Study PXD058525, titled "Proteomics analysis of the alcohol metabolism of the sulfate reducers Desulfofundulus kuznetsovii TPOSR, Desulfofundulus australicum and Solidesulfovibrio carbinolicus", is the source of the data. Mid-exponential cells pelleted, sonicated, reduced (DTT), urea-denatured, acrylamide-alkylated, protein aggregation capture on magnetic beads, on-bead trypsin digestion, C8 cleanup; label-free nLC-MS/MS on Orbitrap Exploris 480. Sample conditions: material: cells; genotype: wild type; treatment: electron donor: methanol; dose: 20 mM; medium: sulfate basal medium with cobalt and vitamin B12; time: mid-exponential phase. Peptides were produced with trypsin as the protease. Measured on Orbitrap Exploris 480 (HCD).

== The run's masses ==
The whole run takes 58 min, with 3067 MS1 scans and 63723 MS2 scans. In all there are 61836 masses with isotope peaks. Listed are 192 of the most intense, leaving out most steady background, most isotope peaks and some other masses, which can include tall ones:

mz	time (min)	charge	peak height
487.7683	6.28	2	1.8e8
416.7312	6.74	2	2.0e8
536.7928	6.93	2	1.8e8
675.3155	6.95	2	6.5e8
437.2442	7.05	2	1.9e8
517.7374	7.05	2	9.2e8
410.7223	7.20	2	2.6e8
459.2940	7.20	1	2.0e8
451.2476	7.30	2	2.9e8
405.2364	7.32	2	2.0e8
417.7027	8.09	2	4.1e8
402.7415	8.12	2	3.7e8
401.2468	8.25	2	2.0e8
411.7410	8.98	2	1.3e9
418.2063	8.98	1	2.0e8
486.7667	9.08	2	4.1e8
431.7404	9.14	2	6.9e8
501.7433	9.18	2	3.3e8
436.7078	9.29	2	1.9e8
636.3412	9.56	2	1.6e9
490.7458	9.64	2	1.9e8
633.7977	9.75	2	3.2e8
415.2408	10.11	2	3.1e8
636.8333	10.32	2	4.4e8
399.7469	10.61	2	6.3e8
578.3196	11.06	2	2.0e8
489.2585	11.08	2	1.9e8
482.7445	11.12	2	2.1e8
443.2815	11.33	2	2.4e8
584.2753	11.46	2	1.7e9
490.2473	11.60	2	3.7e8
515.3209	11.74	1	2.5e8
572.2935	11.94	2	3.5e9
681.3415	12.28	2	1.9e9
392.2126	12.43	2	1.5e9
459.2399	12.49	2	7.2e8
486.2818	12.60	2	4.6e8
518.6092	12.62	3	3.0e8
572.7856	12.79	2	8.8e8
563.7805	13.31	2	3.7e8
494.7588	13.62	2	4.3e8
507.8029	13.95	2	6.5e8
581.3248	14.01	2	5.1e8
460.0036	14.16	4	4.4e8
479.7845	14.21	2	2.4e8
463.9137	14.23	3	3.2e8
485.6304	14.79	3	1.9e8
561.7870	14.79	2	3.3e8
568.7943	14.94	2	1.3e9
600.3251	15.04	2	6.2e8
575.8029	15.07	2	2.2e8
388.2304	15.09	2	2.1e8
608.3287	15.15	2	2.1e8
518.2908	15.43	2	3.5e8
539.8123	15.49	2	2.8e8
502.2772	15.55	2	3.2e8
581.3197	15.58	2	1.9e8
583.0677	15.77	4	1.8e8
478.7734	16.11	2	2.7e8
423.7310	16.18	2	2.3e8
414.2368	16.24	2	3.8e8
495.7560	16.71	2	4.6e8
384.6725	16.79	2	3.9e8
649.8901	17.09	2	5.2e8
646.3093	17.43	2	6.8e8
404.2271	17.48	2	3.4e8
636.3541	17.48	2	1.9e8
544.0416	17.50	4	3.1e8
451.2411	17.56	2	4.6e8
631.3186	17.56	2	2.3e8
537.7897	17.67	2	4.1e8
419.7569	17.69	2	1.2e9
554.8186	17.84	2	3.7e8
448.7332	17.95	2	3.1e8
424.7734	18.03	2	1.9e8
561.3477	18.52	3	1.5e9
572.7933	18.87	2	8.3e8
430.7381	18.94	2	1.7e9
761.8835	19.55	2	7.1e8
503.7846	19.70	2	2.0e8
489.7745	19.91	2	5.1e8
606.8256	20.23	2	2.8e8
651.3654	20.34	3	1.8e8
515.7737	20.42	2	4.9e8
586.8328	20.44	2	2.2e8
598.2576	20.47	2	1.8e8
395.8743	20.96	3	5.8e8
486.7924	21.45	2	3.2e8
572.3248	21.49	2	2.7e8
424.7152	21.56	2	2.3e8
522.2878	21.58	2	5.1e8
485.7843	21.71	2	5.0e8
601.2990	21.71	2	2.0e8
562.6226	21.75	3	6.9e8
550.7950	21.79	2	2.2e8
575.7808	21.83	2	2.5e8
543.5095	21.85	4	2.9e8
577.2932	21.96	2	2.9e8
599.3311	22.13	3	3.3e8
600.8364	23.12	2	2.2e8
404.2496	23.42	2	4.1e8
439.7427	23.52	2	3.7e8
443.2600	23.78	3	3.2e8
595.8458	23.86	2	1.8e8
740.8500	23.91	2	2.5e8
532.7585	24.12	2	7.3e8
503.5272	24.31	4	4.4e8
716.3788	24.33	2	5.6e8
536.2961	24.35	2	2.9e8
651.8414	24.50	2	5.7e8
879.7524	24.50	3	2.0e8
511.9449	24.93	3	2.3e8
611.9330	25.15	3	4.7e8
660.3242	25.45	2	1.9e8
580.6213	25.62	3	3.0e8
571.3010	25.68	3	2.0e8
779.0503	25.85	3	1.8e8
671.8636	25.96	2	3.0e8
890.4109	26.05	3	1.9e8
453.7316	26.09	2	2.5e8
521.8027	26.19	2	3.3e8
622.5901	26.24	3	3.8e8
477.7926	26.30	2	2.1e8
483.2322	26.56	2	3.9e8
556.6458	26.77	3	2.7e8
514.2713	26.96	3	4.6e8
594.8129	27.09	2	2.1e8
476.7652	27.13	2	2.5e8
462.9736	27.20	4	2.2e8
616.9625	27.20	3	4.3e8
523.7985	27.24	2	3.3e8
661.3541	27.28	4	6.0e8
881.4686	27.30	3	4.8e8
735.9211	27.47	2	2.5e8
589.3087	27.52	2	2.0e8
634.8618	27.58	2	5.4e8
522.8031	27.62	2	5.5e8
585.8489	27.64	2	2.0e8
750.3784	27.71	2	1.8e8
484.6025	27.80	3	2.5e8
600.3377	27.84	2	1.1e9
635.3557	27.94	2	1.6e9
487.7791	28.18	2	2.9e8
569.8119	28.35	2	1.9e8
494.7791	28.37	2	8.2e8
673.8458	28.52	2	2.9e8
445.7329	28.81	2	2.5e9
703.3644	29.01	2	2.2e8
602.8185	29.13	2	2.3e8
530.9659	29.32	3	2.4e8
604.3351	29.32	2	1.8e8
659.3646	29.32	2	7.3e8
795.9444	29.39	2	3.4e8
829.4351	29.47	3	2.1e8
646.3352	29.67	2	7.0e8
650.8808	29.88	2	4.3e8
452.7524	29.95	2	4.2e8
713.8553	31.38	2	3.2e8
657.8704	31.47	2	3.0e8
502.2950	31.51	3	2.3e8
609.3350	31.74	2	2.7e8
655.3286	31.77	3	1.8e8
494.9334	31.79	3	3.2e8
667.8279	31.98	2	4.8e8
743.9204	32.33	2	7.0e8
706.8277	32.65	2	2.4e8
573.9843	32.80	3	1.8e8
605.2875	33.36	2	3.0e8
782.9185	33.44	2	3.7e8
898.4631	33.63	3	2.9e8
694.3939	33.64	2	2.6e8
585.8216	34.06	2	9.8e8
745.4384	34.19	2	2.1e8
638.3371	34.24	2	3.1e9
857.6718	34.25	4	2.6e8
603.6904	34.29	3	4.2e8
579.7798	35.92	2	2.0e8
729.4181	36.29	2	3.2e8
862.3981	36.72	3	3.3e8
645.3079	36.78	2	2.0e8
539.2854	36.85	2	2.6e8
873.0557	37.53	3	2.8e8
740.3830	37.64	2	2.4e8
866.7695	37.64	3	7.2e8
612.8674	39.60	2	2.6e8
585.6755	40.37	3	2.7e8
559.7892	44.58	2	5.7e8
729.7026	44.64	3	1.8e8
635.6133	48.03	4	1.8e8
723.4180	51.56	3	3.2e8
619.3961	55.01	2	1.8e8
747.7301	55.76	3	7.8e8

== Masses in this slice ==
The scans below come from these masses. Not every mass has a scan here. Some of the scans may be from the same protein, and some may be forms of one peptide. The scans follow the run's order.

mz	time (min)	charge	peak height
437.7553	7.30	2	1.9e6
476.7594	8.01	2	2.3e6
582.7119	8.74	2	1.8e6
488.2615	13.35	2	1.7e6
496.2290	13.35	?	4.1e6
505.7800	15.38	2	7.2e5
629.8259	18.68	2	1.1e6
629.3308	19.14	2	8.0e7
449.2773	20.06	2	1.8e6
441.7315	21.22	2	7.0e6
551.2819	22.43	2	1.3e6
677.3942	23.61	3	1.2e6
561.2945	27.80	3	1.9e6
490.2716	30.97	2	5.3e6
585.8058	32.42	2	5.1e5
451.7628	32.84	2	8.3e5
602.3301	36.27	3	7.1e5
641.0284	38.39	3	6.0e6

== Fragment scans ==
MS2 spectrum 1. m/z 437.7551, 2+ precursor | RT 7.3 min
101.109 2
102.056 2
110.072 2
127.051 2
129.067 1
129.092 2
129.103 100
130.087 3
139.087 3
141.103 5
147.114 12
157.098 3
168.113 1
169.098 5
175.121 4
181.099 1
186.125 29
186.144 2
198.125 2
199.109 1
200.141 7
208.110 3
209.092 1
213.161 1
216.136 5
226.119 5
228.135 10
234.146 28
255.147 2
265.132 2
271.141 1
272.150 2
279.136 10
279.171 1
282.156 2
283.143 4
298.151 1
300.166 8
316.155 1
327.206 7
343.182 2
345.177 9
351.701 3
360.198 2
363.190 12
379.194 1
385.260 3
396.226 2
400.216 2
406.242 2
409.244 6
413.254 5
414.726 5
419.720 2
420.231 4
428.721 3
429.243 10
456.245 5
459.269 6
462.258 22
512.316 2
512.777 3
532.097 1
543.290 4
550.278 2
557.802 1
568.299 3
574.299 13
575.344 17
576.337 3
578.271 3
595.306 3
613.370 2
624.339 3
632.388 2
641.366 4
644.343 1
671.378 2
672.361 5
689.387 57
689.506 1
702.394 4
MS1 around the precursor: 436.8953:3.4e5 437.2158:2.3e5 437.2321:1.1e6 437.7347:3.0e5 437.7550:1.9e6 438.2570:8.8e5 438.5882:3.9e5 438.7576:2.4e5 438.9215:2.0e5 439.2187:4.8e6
Top candidate: GKNIVESK
Conf.: confident, 99%
From: Chemotaxis protein (C3Y92_15715, A0A4P6HT41, Solidesulfovibrio carbinolicus)
Peaks accounted for:
imm. K	101.109
imm. E	102.056
y1-H2O	129.103
y1-NH3	130.087
y1	147.114
b2-H2O	168.113
b2-NH3	169.098
b2	186.125
b4-H2O 2+	198.125
int NI-CO	200.141
int IV	213.161
y2-H2O	216.136
int NI	228.135
y2	234.146
y5-H2O 2+	279.171
b3-H2O	282.156
b3-NH3	283.143
b3	300.166
int NIV	327.206
y3-H2O	345.177
y3	363.190
a4	385.260
b4-NH3	396.226
y7 2+	409.244
b4	413.254
precursor-NH3 2+	429.243
int NIVE	456.245
y4	462.258
y5	575.344
a6	613.370
b6-NH3	624.339
b6	641.366
y6-H2O	671.378
y6-NH3	672.361
y6	689.387

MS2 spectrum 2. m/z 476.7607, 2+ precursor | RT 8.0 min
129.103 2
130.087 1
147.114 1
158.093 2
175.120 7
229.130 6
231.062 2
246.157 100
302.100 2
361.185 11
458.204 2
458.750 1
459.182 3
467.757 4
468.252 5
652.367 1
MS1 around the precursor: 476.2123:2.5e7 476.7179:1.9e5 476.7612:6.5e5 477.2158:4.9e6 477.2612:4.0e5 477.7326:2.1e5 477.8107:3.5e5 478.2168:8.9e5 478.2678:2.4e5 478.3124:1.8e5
Top candidate: QTAEFTKK
Conf.: leaning, 70%
Lower-ranked matches: something unlisted - doubtful, 30%
From: Chemotaxis protein (C3Y92_15715, A0A4P6HT41, Solidesulfovibrio carbinolicus), if the peptide is right
Peaks accounted for:
y1-H2O	129.103
y1-NH3	130.087
y1	147.114
precursor-H2O 2+	467.757
precursor-NH3 2+	468.252
y5	652.367

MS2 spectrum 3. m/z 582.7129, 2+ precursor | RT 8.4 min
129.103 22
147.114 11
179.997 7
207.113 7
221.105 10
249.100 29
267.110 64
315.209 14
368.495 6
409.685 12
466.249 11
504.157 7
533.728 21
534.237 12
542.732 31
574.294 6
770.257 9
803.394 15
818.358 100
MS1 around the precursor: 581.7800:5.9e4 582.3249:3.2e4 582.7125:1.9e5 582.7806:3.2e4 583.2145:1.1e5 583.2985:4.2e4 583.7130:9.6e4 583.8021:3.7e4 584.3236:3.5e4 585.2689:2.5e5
Top candidate: unidentified

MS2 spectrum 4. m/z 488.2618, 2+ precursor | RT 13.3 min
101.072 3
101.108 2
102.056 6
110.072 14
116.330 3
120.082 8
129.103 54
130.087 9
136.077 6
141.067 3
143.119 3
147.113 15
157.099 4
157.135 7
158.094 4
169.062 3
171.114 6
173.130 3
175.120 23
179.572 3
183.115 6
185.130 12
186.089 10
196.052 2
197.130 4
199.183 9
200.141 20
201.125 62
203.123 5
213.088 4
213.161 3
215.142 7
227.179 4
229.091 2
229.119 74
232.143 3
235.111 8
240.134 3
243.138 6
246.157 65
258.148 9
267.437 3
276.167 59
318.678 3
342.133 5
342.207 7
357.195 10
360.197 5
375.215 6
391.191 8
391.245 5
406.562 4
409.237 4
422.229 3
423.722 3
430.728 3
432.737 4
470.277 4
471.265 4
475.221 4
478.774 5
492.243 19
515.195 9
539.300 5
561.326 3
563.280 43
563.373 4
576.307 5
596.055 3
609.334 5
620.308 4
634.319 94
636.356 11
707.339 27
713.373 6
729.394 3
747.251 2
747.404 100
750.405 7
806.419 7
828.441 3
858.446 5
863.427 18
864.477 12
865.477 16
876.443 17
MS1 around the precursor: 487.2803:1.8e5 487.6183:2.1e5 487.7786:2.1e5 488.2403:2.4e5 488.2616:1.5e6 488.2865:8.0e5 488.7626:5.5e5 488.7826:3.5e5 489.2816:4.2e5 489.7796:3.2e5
Top candidate: VEIAATDTR
Conf.: confident, 99%
From: Chemotaxis protein (C3Y92_15715, A0A4P6HT41, Solidesulfovibrio carbinolicus)
Peaks accounted for:
imm. E	102.056
int IA-CO	157.135
y1-NH3	158.094
y1	175.120
int IA	185.130
a2	201.125
b2	229.119
y2	276.167
b3	342.207
y3	391.191
y4-NH3	475.221
y4	492.243
y5	563.280
y6	634.319
y7-H2O	729.394
y7	747.404
y8-H2O	858.446
y8	876.443

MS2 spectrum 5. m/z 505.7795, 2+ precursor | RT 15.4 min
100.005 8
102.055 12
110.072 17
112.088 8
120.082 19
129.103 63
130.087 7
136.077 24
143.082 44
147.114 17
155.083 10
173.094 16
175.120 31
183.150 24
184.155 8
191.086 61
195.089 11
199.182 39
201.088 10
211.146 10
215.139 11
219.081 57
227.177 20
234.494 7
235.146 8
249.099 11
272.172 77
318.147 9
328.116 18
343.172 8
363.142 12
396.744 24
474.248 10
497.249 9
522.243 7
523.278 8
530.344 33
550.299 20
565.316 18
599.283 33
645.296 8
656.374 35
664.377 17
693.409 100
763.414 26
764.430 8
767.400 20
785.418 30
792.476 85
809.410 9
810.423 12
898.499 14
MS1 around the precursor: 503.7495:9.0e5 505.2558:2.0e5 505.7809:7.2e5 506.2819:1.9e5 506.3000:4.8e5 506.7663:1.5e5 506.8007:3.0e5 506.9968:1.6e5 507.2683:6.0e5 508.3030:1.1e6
Top candidate: SMVYNLRK
Conf.: fairly confident, 90%
From: Chemotaxis protein (C3Y92_15715, A0A4P6HT41, Solidesulfovibrio carbinolicus)
Peaks accounted for:
imm. R-NH3	112.088
y1-H2O	129.103
y1-NH3	130.087
imm. Y	136.077
y1	147.114
a2	191.086
b2	219.081
b3	318.147
y6 2+	396.744
y4	530.344
y5	693.409
y6	792.476

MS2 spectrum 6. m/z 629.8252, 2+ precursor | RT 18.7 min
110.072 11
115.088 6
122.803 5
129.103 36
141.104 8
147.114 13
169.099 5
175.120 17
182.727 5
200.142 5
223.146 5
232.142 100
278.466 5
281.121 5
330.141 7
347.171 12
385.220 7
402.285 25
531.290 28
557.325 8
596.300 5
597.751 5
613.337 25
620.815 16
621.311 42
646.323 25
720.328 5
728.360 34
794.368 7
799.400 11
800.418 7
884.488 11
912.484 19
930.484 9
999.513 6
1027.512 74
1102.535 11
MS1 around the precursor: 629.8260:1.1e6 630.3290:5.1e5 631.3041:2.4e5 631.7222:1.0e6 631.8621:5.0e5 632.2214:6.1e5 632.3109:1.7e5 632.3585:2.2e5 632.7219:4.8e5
Top candidate: RVEIDDALN[Deamidated]GR
Conf.: confident, 99%
From: Chemotaxis protein (C3Y92_15715, A0A4P6HT41, Solidesulfovibrio carbinolicus)
Peaks accounted for:
y1	175.120
y2	232.142
y3-NH3	330.141
y3	347.171
b3	385.220
y5	531.290
b5-NH3	596.300
b5	613.337
precursor-H2O 2+	620.815
precursor-NH3 2+	621.311
y6	646.323
b6	728.360
b7	799.400
a8	884.488
b8	912.484
a9	999.513
b9	1027.512
y10	1102.535

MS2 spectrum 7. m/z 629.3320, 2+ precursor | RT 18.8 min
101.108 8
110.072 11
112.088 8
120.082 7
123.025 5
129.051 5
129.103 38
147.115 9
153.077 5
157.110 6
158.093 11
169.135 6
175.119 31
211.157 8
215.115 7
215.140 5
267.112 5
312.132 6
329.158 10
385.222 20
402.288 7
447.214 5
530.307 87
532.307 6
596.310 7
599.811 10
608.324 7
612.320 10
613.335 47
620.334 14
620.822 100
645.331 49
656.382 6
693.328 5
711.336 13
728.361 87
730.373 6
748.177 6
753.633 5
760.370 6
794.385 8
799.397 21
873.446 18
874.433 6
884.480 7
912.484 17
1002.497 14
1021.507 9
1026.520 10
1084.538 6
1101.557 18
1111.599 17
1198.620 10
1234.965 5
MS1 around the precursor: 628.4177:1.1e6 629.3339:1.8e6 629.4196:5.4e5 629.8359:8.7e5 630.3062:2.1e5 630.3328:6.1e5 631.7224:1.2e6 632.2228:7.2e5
Compared with scan 6, this peptide measures about 0.99 Da lighter. Recurring here: that scan's b3, b5, b6, b7, b8 and y1. Moved by the same mass: scan 6's b9 to 1026.520, y5 to 530.307, y6 to 645.331, y10 to 1101.557.
Top candidate: RVEIDDALNGR
Conf.: confident, 99%
From: Chemotaxis protein (C3Y92_15715, A0A4P6HT41, Solidesulfovibrio carbinolicus)
Peaks accounted for:
imm. R-NH3	112.088
y1-H2O	157.110
y1-NH3	158.093
y1	175.119
y2-NH3	215.115
y3-NH3	329.158
b3	385.222
y5	530.307
b5-NH3	596.310
b5	613.335
precursor-H2O 2+	620.334
precursor-NH3 2+	620.822
y6	645.331
b6-NH3	711.336
b6	728.361
y7	760.370
b7	799.397
y8	873.446
b8	912.484
y9	1002.497
b9	1026.520
y10-NH3	1084.538
y10	1101.557

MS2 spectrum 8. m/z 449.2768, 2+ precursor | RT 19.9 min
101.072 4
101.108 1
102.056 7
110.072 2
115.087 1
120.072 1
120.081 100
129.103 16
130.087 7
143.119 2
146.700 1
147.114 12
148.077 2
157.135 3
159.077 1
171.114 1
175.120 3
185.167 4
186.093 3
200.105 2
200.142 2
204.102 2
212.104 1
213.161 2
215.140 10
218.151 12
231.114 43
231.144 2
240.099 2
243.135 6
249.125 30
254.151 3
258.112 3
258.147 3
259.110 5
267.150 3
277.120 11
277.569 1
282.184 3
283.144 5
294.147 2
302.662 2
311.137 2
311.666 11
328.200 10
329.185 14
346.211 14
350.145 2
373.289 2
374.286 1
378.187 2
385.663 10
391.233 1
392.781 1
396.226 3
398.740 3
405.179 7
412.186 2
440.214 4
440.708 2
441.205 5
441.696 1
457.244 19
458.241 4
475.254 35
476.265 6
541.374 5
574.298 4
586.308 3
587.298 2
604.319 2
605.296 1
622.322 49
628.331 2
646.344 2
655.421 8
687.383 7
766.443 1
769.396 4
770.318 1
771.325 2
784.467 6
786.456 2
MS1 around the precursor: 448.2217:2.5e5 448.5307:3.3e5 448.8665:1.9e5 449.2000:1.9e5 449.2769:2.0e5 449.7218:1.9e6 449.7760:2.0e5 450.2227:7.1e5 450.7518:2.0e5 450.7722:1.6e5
Top candidate: IENPAILK
Conf.: tentative, 60%
Lower-ranked matches: something unlisted - tentative, 40%
From: Chemotaxis protein (C3Y92_15715, A0A4P6HT41, Solidesulfovibrio carbinolicus), if the peptide is right
Peaks accounted for:
imm. K	101.108
imm. E	102.056
y1-H2O	129.103
y1-NH3	130.087
y1	147.114
a2	215.140
b2	243.135
a3	329.185
y3	373.289
y5	541.374
y6	655.421
y7-H2O	766.443
y7	784.467
Looks chimeric with: EFFEQAK, charge 2, m/z 449.72; its peaks: y2 218.151, b2 277.120, y3 346.211, y4 475.254, y5 622.322, y6 769.396

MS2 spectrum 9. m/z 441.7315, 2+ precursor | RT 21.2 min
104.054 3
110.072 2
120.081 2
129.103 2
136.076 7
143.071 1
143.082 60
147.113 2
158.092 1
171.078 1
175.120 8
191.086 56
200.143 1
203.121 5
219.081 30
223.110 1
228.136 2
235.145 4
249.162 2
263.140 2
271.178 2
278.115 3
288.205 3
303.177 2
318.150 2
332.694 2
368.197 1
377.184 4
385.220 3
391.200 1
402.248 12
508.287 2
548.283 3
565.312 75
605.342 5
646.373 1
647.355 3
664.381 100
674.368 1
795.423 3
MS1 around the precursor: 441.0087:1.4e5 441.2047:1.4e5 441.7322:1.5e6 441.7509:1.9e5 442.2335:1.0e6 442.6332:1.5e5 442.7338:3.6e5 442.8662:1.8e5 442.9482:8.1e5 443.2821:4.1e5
Compared with scan 5, the neutral mass is about 128.10 Da lighter. Shared peaks include scan 5's b2 and b3. Shifted by that mass, divided by the ion's charge: that scan's y4 to 402.248 (y3 here), y5 to 565.312 (y4 here), y6 to 664.381 (y5 here), y6 2+ to 332.694 (y5 2+ here).
Top candidate: SMVYNLR
Conf.: confident, 99%
From: Chemotaxis protein (C3Y92_15715, A0A4P6HT41, Solidesulfovibrio carbinolicus)
Peaks accounted for:
imm. M	104.054
imm. Y	136.076
y1-NH3	158.092
y1	175.120
a2	191.086
int NL-CO	200.143
b2	219.081
int NL	228.136
int VY-CO	235.145
int VY	263.140
y2-NH3	271.178
int YN	278.115
y2	288.205
b3	318.150
y5 2+	332.694
int VYN	377.184
y3-NH3	385.220
int YNL	391.200
y3	402.248
y4-NH3	548.283
y4	565.312
y5-NH3	647.355
y5	664.381
y6	795.423

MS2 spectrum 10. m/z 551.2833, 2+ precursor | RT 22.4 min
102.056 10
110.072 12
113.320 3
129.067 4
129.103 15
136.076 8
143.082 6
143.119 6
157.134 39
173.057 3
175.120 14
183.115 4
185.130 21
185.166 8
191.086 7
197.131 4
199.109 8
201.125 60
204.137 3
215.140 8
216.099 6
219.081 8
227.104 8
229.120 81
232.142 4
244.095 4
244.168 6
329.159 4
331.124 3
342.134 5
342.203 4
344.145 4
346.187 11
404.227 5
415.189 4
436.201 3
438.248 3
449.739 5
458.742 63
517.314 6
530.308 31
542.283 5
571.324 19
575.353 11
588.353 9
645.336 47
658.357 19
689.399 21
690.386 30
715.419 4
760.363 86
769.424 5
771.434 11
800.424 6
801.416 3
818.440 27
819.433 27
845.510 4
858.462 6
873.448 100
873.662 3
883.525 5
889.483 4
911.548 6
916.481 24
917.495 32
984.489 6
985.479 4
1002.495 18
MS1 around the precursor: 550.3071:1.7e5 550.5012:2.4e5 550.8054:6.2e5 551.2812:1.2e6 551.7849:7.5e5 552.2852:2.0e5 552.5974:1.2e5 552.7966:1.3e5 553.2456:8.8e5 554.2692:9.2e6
Against scan 7, the neutral mass is about 156.10 Da lighter. Recurring here: scan 7's y1, y5, y6, y7, y8 and y9. Moved by the same mass: scan 7's b3 to 229.120 (b2 here).
Top candidate: VEIDDALNGR
Conf.: confident, 99%
From: Chemotaxis protein (C3Y92_15715, A0A4P6HT41, Solidesulfovibrio carbinolicus)
Peaks accounted for:
imm. E	102.056
y1	175.120
a2	201.125
b2	229.120
y2	232.142
y3-NH3	329.159
b3	342.203
int IDD	344.145
y3	346.187
y5	530.308
precursor-H2O 2+	542.283
y6	645.336
y7	760.363
y8	873.448
y9-H2O	984.489
y9	1002.495
Looks chimeric with: ALVETALTQR, charge 2, m/z 551.32; its peaks: b2 185.130, y3 404.227, y4 517.314, y5 588.353, y6 689.399, y7 818.440

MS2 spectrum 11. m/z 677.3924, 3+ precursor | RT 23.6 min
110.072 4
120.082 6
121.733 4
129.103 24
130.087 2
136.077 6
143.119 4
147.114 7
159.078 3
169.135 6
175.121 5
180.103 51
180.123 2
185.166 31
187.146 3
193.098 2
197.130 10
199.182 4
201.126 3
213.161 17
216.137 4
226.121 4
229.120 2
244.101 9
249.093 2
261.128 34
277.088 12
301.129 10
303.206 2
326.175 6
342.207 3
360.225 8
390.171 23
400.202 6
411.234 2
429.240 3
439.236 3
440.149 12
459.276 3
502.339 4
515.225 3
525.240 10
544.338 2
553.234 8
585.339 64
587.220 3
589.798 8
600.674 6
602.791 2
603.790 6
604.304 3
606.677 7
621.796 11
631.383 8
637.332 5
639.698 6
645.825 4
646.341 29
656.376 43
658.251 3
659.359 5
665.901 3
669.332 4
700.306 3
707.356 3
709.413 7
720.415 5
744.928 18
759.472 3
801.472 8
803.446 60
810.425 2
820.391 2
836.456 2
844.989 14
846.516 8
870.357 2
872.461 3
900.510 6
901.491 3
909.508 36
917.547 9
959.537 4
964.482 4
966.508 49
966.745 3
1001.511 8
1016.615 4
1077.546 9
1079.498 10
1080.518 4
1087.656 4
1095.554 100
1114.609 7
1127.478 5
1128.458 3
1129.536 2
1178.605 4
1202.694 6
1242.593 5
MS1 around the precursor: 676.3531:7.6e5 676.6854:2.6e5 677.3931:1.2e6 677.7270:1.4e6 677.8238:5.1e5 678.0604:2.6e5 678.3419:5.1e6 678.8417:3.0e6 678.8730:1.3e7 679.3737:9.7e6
Top candidate: LVESLASKDAVASKEILTR
Conf.: confident, 99%
From: Chemotaxis protein (C3Y92_15715, A0A4P6HT41, Solidesulfovibrio carbinolicus)
Peaks accounted for:
y1	175.121
a2	185.166
b2	213.161
b3	342.207
b4-H2O	411.234
b4	429.240
y8 2+	459.276
y4	502.339
y10 2+	544.338
y17 3+	606.677
y5	631.383
y18 3+	639.698
y12 2+	665.901
y13 2+	709.413
y14 2+	744.928
y6	759.472
y15 2+	801.472
y16 2+	844.989
y7	846.516
y8-NH3	900.510
y17 2+	909.508
y8	917.547
y9	1016.615
y10	1087.656
y11	1202.694

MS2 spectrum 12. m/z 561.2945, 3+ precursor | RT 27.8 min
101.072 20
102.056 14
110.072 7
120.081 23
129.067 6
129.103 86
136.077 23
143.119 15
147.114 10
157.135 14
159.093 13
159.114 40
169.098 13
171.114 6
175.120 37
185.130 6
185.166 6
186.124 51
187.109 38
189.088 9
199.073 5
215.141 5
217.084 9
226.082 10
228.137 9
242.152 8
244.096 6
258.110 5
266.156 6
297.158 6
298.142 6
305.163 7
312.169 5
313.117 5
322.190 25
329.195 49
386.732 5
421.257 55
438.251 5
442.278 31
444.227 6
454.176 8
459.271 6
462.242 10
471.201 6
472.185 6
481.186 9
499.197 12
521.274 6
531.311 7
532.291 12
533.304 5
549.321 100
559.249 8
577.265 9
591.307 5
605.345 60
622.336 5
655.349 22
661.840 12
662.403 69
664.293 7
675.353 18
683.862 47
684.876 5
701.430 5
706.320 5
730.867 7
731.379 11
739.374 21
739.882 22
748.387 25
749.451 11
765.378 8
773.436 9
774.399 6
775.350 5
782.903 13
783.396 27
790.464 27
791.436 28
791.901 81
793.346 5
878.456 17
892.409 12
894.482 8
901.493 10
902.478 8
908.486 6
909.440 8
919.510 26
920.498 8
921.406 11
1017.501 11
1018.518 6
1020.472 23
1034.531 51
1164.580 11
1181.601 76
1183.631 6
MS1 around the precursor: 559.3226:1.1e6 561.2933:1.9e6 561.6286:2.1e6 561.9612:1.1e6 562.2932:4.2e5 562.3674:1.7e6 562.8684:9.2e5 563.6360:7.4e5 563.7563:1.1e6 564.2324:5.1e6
Top candidate: VSEGKFDEQLQVFR
Conf.: confident, 99%
From: Chemotaxis protein (C3Y92_15715, A0A4P6HT41, Solidesulfovibrio carbinolicus)
Peaks accounted for:
imm. Q	101.072
imm. E	102.056
imm. F	120.081
a2	159.114
b2-H2O	169.098
y1	175.120
int GK	186.124
b2	187.109
int SE-CO	189.088
int SE-H2O	199.073
int SE	217.084
int QV	228.137
int QL	242.152
int EQ	258.110
b3-H2O	298.142
y2-NH3	305.163
y2	322.190
y3	421.257
y4-NH3	532.291
y4	549.321
y9 2+	591.307
y10 2+	655.349
y5	662.403
y11-NH3 2+	675.353
y11 2+	683.862
y12-H2O 2+	739.374
y12-H2O 2+ isotope	739.882
y12 2+	748.387
y6-NH3	773.436
y13-H2O 2+	782.903
y6	790.464
y13 2+	791.901
b8	892.409
y7-H2O	901.493
y7-NH3	902.478
y7	919.510
y8-NH3	1017.501
b9	1020.472
y8	1034.531
y9-NH3	1164.580
y9	1181.601
Looks chimeric with: ENSWYLPGR, charge 2, m/z 561.27; its peaks: b2 244.096, y3 329.195, y4 442.278, y5 605.345, y7 878.456

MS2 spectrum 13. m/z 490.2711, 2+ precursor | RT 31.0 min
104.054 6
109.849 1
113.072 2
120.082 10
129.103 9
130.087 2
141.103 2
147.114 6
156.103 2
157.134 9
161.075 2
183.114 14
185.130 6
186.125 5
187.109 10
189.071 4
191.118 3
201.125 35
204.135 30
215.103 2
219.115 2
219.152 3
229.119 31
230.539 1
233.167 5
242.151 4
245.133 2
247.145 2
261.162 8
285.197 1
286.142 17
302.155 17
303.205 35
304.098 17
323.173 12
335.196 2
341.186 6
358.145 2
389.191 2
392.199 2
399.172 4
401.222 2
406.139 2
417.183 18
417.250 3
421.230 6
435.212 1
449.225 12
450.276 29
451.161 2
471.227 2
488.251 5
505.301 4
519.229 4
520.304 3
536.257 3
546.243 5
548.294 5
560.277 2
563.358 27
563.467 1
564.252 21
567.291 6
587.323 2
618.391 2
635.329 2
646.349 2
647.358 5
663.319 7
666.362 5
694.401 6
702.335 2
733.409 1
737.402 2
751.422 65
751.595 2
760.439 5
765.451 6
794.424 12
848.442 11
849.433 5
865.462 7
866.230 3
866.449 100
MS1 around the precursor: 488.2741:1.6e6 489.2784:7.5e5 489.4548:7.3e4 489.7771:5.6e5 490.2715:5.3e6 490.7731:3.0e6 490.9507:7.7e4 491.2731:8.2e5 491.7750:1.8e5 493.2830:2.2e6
Top candidate: IDGMLFVGK
Conf.: confident, 99%
From: Chemotaxis protein (C3Y92_15715, A0A4P6HT41, Solidesulfovibrio carbinolicus)
Peaks accounted for:
imm. M	104.054
imm. F	120.082
y1-H2O	129.103
y1-NH3	130.087
y1	147.114
int GM-CO	161.075
y2-H2O	186.125
y2-NH3	187.109
int GM	189.071
a2	201.125
y2	204.135
int FV-CO	219.152
b2	229.119
int LF-CO	233.167
int ML	245.133
int FV	247.145
int LF	261.162
b3	286.142
int GML	302.155
y3	303.205
int DGM	304.098
a4	389.191
b4-H2O	399.172
b4	417.183
int LFVG	417.250
int GMLF	449.225
y4	450.276
y5	563.358
y6	694.401
y7	751.422
y8-H2O	848.442
y8	866.449

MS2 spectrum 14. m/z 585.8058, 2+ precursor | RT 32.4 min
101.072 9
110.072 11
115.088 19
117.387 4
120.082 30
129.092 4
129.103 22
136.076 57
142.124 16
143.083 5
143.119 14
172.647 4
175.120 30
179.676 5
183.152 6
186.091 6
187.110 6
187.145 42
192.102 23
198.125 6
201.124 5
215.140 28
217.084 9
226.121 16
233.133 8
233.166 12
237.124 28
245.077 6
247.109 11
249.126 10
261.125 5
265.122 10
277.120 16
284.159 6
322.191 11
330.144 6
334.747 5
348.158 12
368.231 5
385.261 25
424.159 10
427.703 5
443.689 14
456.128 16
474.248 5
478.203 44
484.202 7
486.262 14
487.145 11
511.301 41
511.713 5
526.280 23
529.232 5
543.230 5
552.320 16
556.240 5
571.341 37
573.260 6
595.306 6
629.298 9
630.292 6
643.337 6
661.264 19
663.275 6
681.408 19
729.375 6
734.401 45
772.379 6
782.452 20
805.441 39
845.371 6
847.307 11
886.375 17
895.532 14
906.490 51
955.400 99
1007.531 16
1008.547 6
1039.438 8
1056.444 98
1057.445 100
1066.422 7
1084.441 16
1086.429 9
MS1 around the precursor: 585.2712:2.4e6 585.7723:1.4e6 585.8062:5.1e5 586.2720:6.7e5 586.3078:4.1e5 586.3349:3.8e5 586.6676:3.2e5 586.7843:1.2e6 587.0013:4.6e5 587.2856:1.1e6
Top candidate: YTTAYWPLR
Conf.: confident, 99%
From: Chemotaxis protein (C3Y92_15715, A0A4P6HT41, Solidesulfovibrio carbinolicus)
Peaks accounted for:
imm. Y	136.076
y1	175.120
a2	237.124
b2-H2O	247.109
b2	265.122
b3-H2O	348.158
y3-NH3	368.231
y3	385.261
y4	571.341
y5	734.401
y6	805.441
y7	906.490
y8	1007.531

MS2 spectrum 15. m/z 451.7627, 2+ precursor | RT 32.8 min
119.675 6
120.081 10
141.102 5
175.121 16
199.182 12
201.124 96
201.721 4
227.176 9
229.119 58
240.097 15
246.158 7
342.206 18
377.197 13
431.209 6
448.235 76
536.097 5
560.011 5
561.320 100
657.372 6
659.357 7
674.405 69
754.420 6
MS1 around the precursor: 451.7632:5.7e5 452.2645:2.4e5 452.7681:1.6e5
Top candidate: DLLLAMAR
Conf.: confident, 99%
From: Response regulator (C3Y92_14455, A0A4P6HSJ4, Solidesulfovibrio carbinolicus)
Peaks accounted for:
y1	175.121
int LL-CO	199.182
a2	201.124
int LL	227.176
b2	229.119
y2	246.158
b3	342.206
y3	377.197
y4-NH3	431.209
y4	448.235
y5	561.320
b6	657.372
y6	674.405

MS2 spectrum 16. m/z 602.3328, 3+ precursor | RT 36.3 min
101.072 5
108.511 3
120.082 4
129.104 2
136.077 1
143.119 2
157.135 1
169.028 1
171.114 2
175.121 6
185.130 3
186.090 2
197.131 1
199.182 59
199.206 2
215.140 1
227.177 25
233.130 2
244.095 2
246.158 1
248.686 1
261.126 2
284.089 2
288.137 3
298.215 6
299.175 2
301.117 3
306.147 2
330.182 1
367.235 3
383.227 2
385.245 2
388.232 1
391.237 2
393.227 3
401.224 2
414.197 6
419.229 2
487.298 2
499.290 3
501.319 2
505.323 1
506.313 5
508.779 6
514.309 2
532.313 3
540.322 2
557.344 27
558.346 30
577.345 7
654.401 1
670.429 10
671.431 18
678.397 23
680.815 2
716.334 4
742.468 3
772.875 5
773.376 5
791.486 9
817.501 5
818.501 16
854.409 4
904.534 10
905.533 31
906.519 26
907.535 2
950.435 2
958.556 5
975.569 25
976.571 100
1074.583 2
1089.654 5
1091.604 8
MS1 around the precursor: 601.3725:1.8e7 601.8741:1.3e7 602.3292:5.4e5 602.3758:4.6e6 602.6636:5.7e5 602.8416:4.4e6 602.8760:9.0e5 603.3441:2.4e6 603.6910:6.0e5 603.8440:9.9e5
Top candidate: QSHPQAETALAAVLAAAR
Conf.: fairly confident, 90%
From: Response regulator (C3Y92_14455, A0A4P6HSJ4, Solidesulfovibrio carbinolicus)
Peaks accounted for:
a1	101.072
y1	175.121
y2	246.158
y4	388.232
y5	501.319
y11-H2O 2+	505.323
y11 2+	514.309
y7-NH3	654.401
y7	671.431
y14 2+	678.397
y8	742.468
b9	950.435
Looks chimeric with: IIASFLPTAIR, charge 2, m/z 601.37; its peaks: b2 227.177, b3 298.215, b4 385.245, y5 557.344, y6 670.429, y7 817.501, y8 904.534, y9 975.569

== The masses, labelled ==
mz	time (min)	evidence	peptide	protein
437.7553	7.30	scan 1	GKNIVESK	Chemotaxis protein (A0A4P6HT41)
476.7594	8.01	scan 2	QTAEFTKK (uncertain)	Chemotaxis protein (A0A4P6HT41), if the peptide is right
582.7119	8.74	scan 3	unlabelled	-
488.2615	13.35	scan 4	VEIAATDTR	Chemotaxis protein (A0A4P6HT41)
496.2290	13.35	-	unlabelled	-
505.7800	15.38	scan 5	SMVYNLRK	Chemotaxis protein (A0A4P6HT41)
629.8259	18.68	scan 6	RVEIDDALN[Deamidated]GR	Chemotaxis protein (A0A4P6HT41)
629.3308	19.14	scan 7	RVEIDDALNGR	Chemotaxis protein (A0A4P6HT41)
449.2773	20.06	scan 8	IENPAILK (uncertain)	Chemotaxis protein (A0A4P6HT41), if the peptide is right
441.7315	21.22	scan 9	SMVYNLR	Chemotaxis protein (A0A4P6HT41)
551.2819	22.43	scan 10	VEIDDALNGR	Chemotaxis protein (A0A4P6HT41)
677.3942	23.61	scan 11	LVESLASKDAVASKEILTR	Chemotaxis protein (A0A4P6HT41)
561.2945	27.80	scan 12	VSEGKFDEQLQVFR	Chemotaxis protein (A0A4P6HT41)
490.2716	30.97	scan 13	IDGMLFVGK	Chemotaxis protein (A0A4P6HT41)
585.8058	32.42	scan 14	YTTAYWPLR	Chemotaxis protein (A0A4P6HT41)
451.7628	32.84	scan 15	DLLLAMAR	Response regulator (A0A4P6HSJ4)
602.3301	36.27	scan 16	QSHPQAETALAAVLAAAR	Response regulator (A0A4P6HSJ4)
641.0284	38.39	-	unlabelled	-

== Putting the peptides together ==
- Scans 1, 4, 5, 6, 7, 9, 10, 11, 12, 13 and 14: 10 peptides of Chemotaxis protein (C3Y92_15715, A0A4P6HT41, Solidesulfovibrio carbinolicus). These scans cover residues 47-54, 66-93, 128-138, 244-252, 258-266, 318-331 and 344-351 of its 786 residues. Scans 2 and 8 may belong here too.
- Scans 15 and 16: 2 peptides of Response regulator (C3Y92_14455, A0A4P6HSJ4, Solidesulfovibrio carbinolicus). These scans cover residues 125-132 and 238-255 of its 262 residues.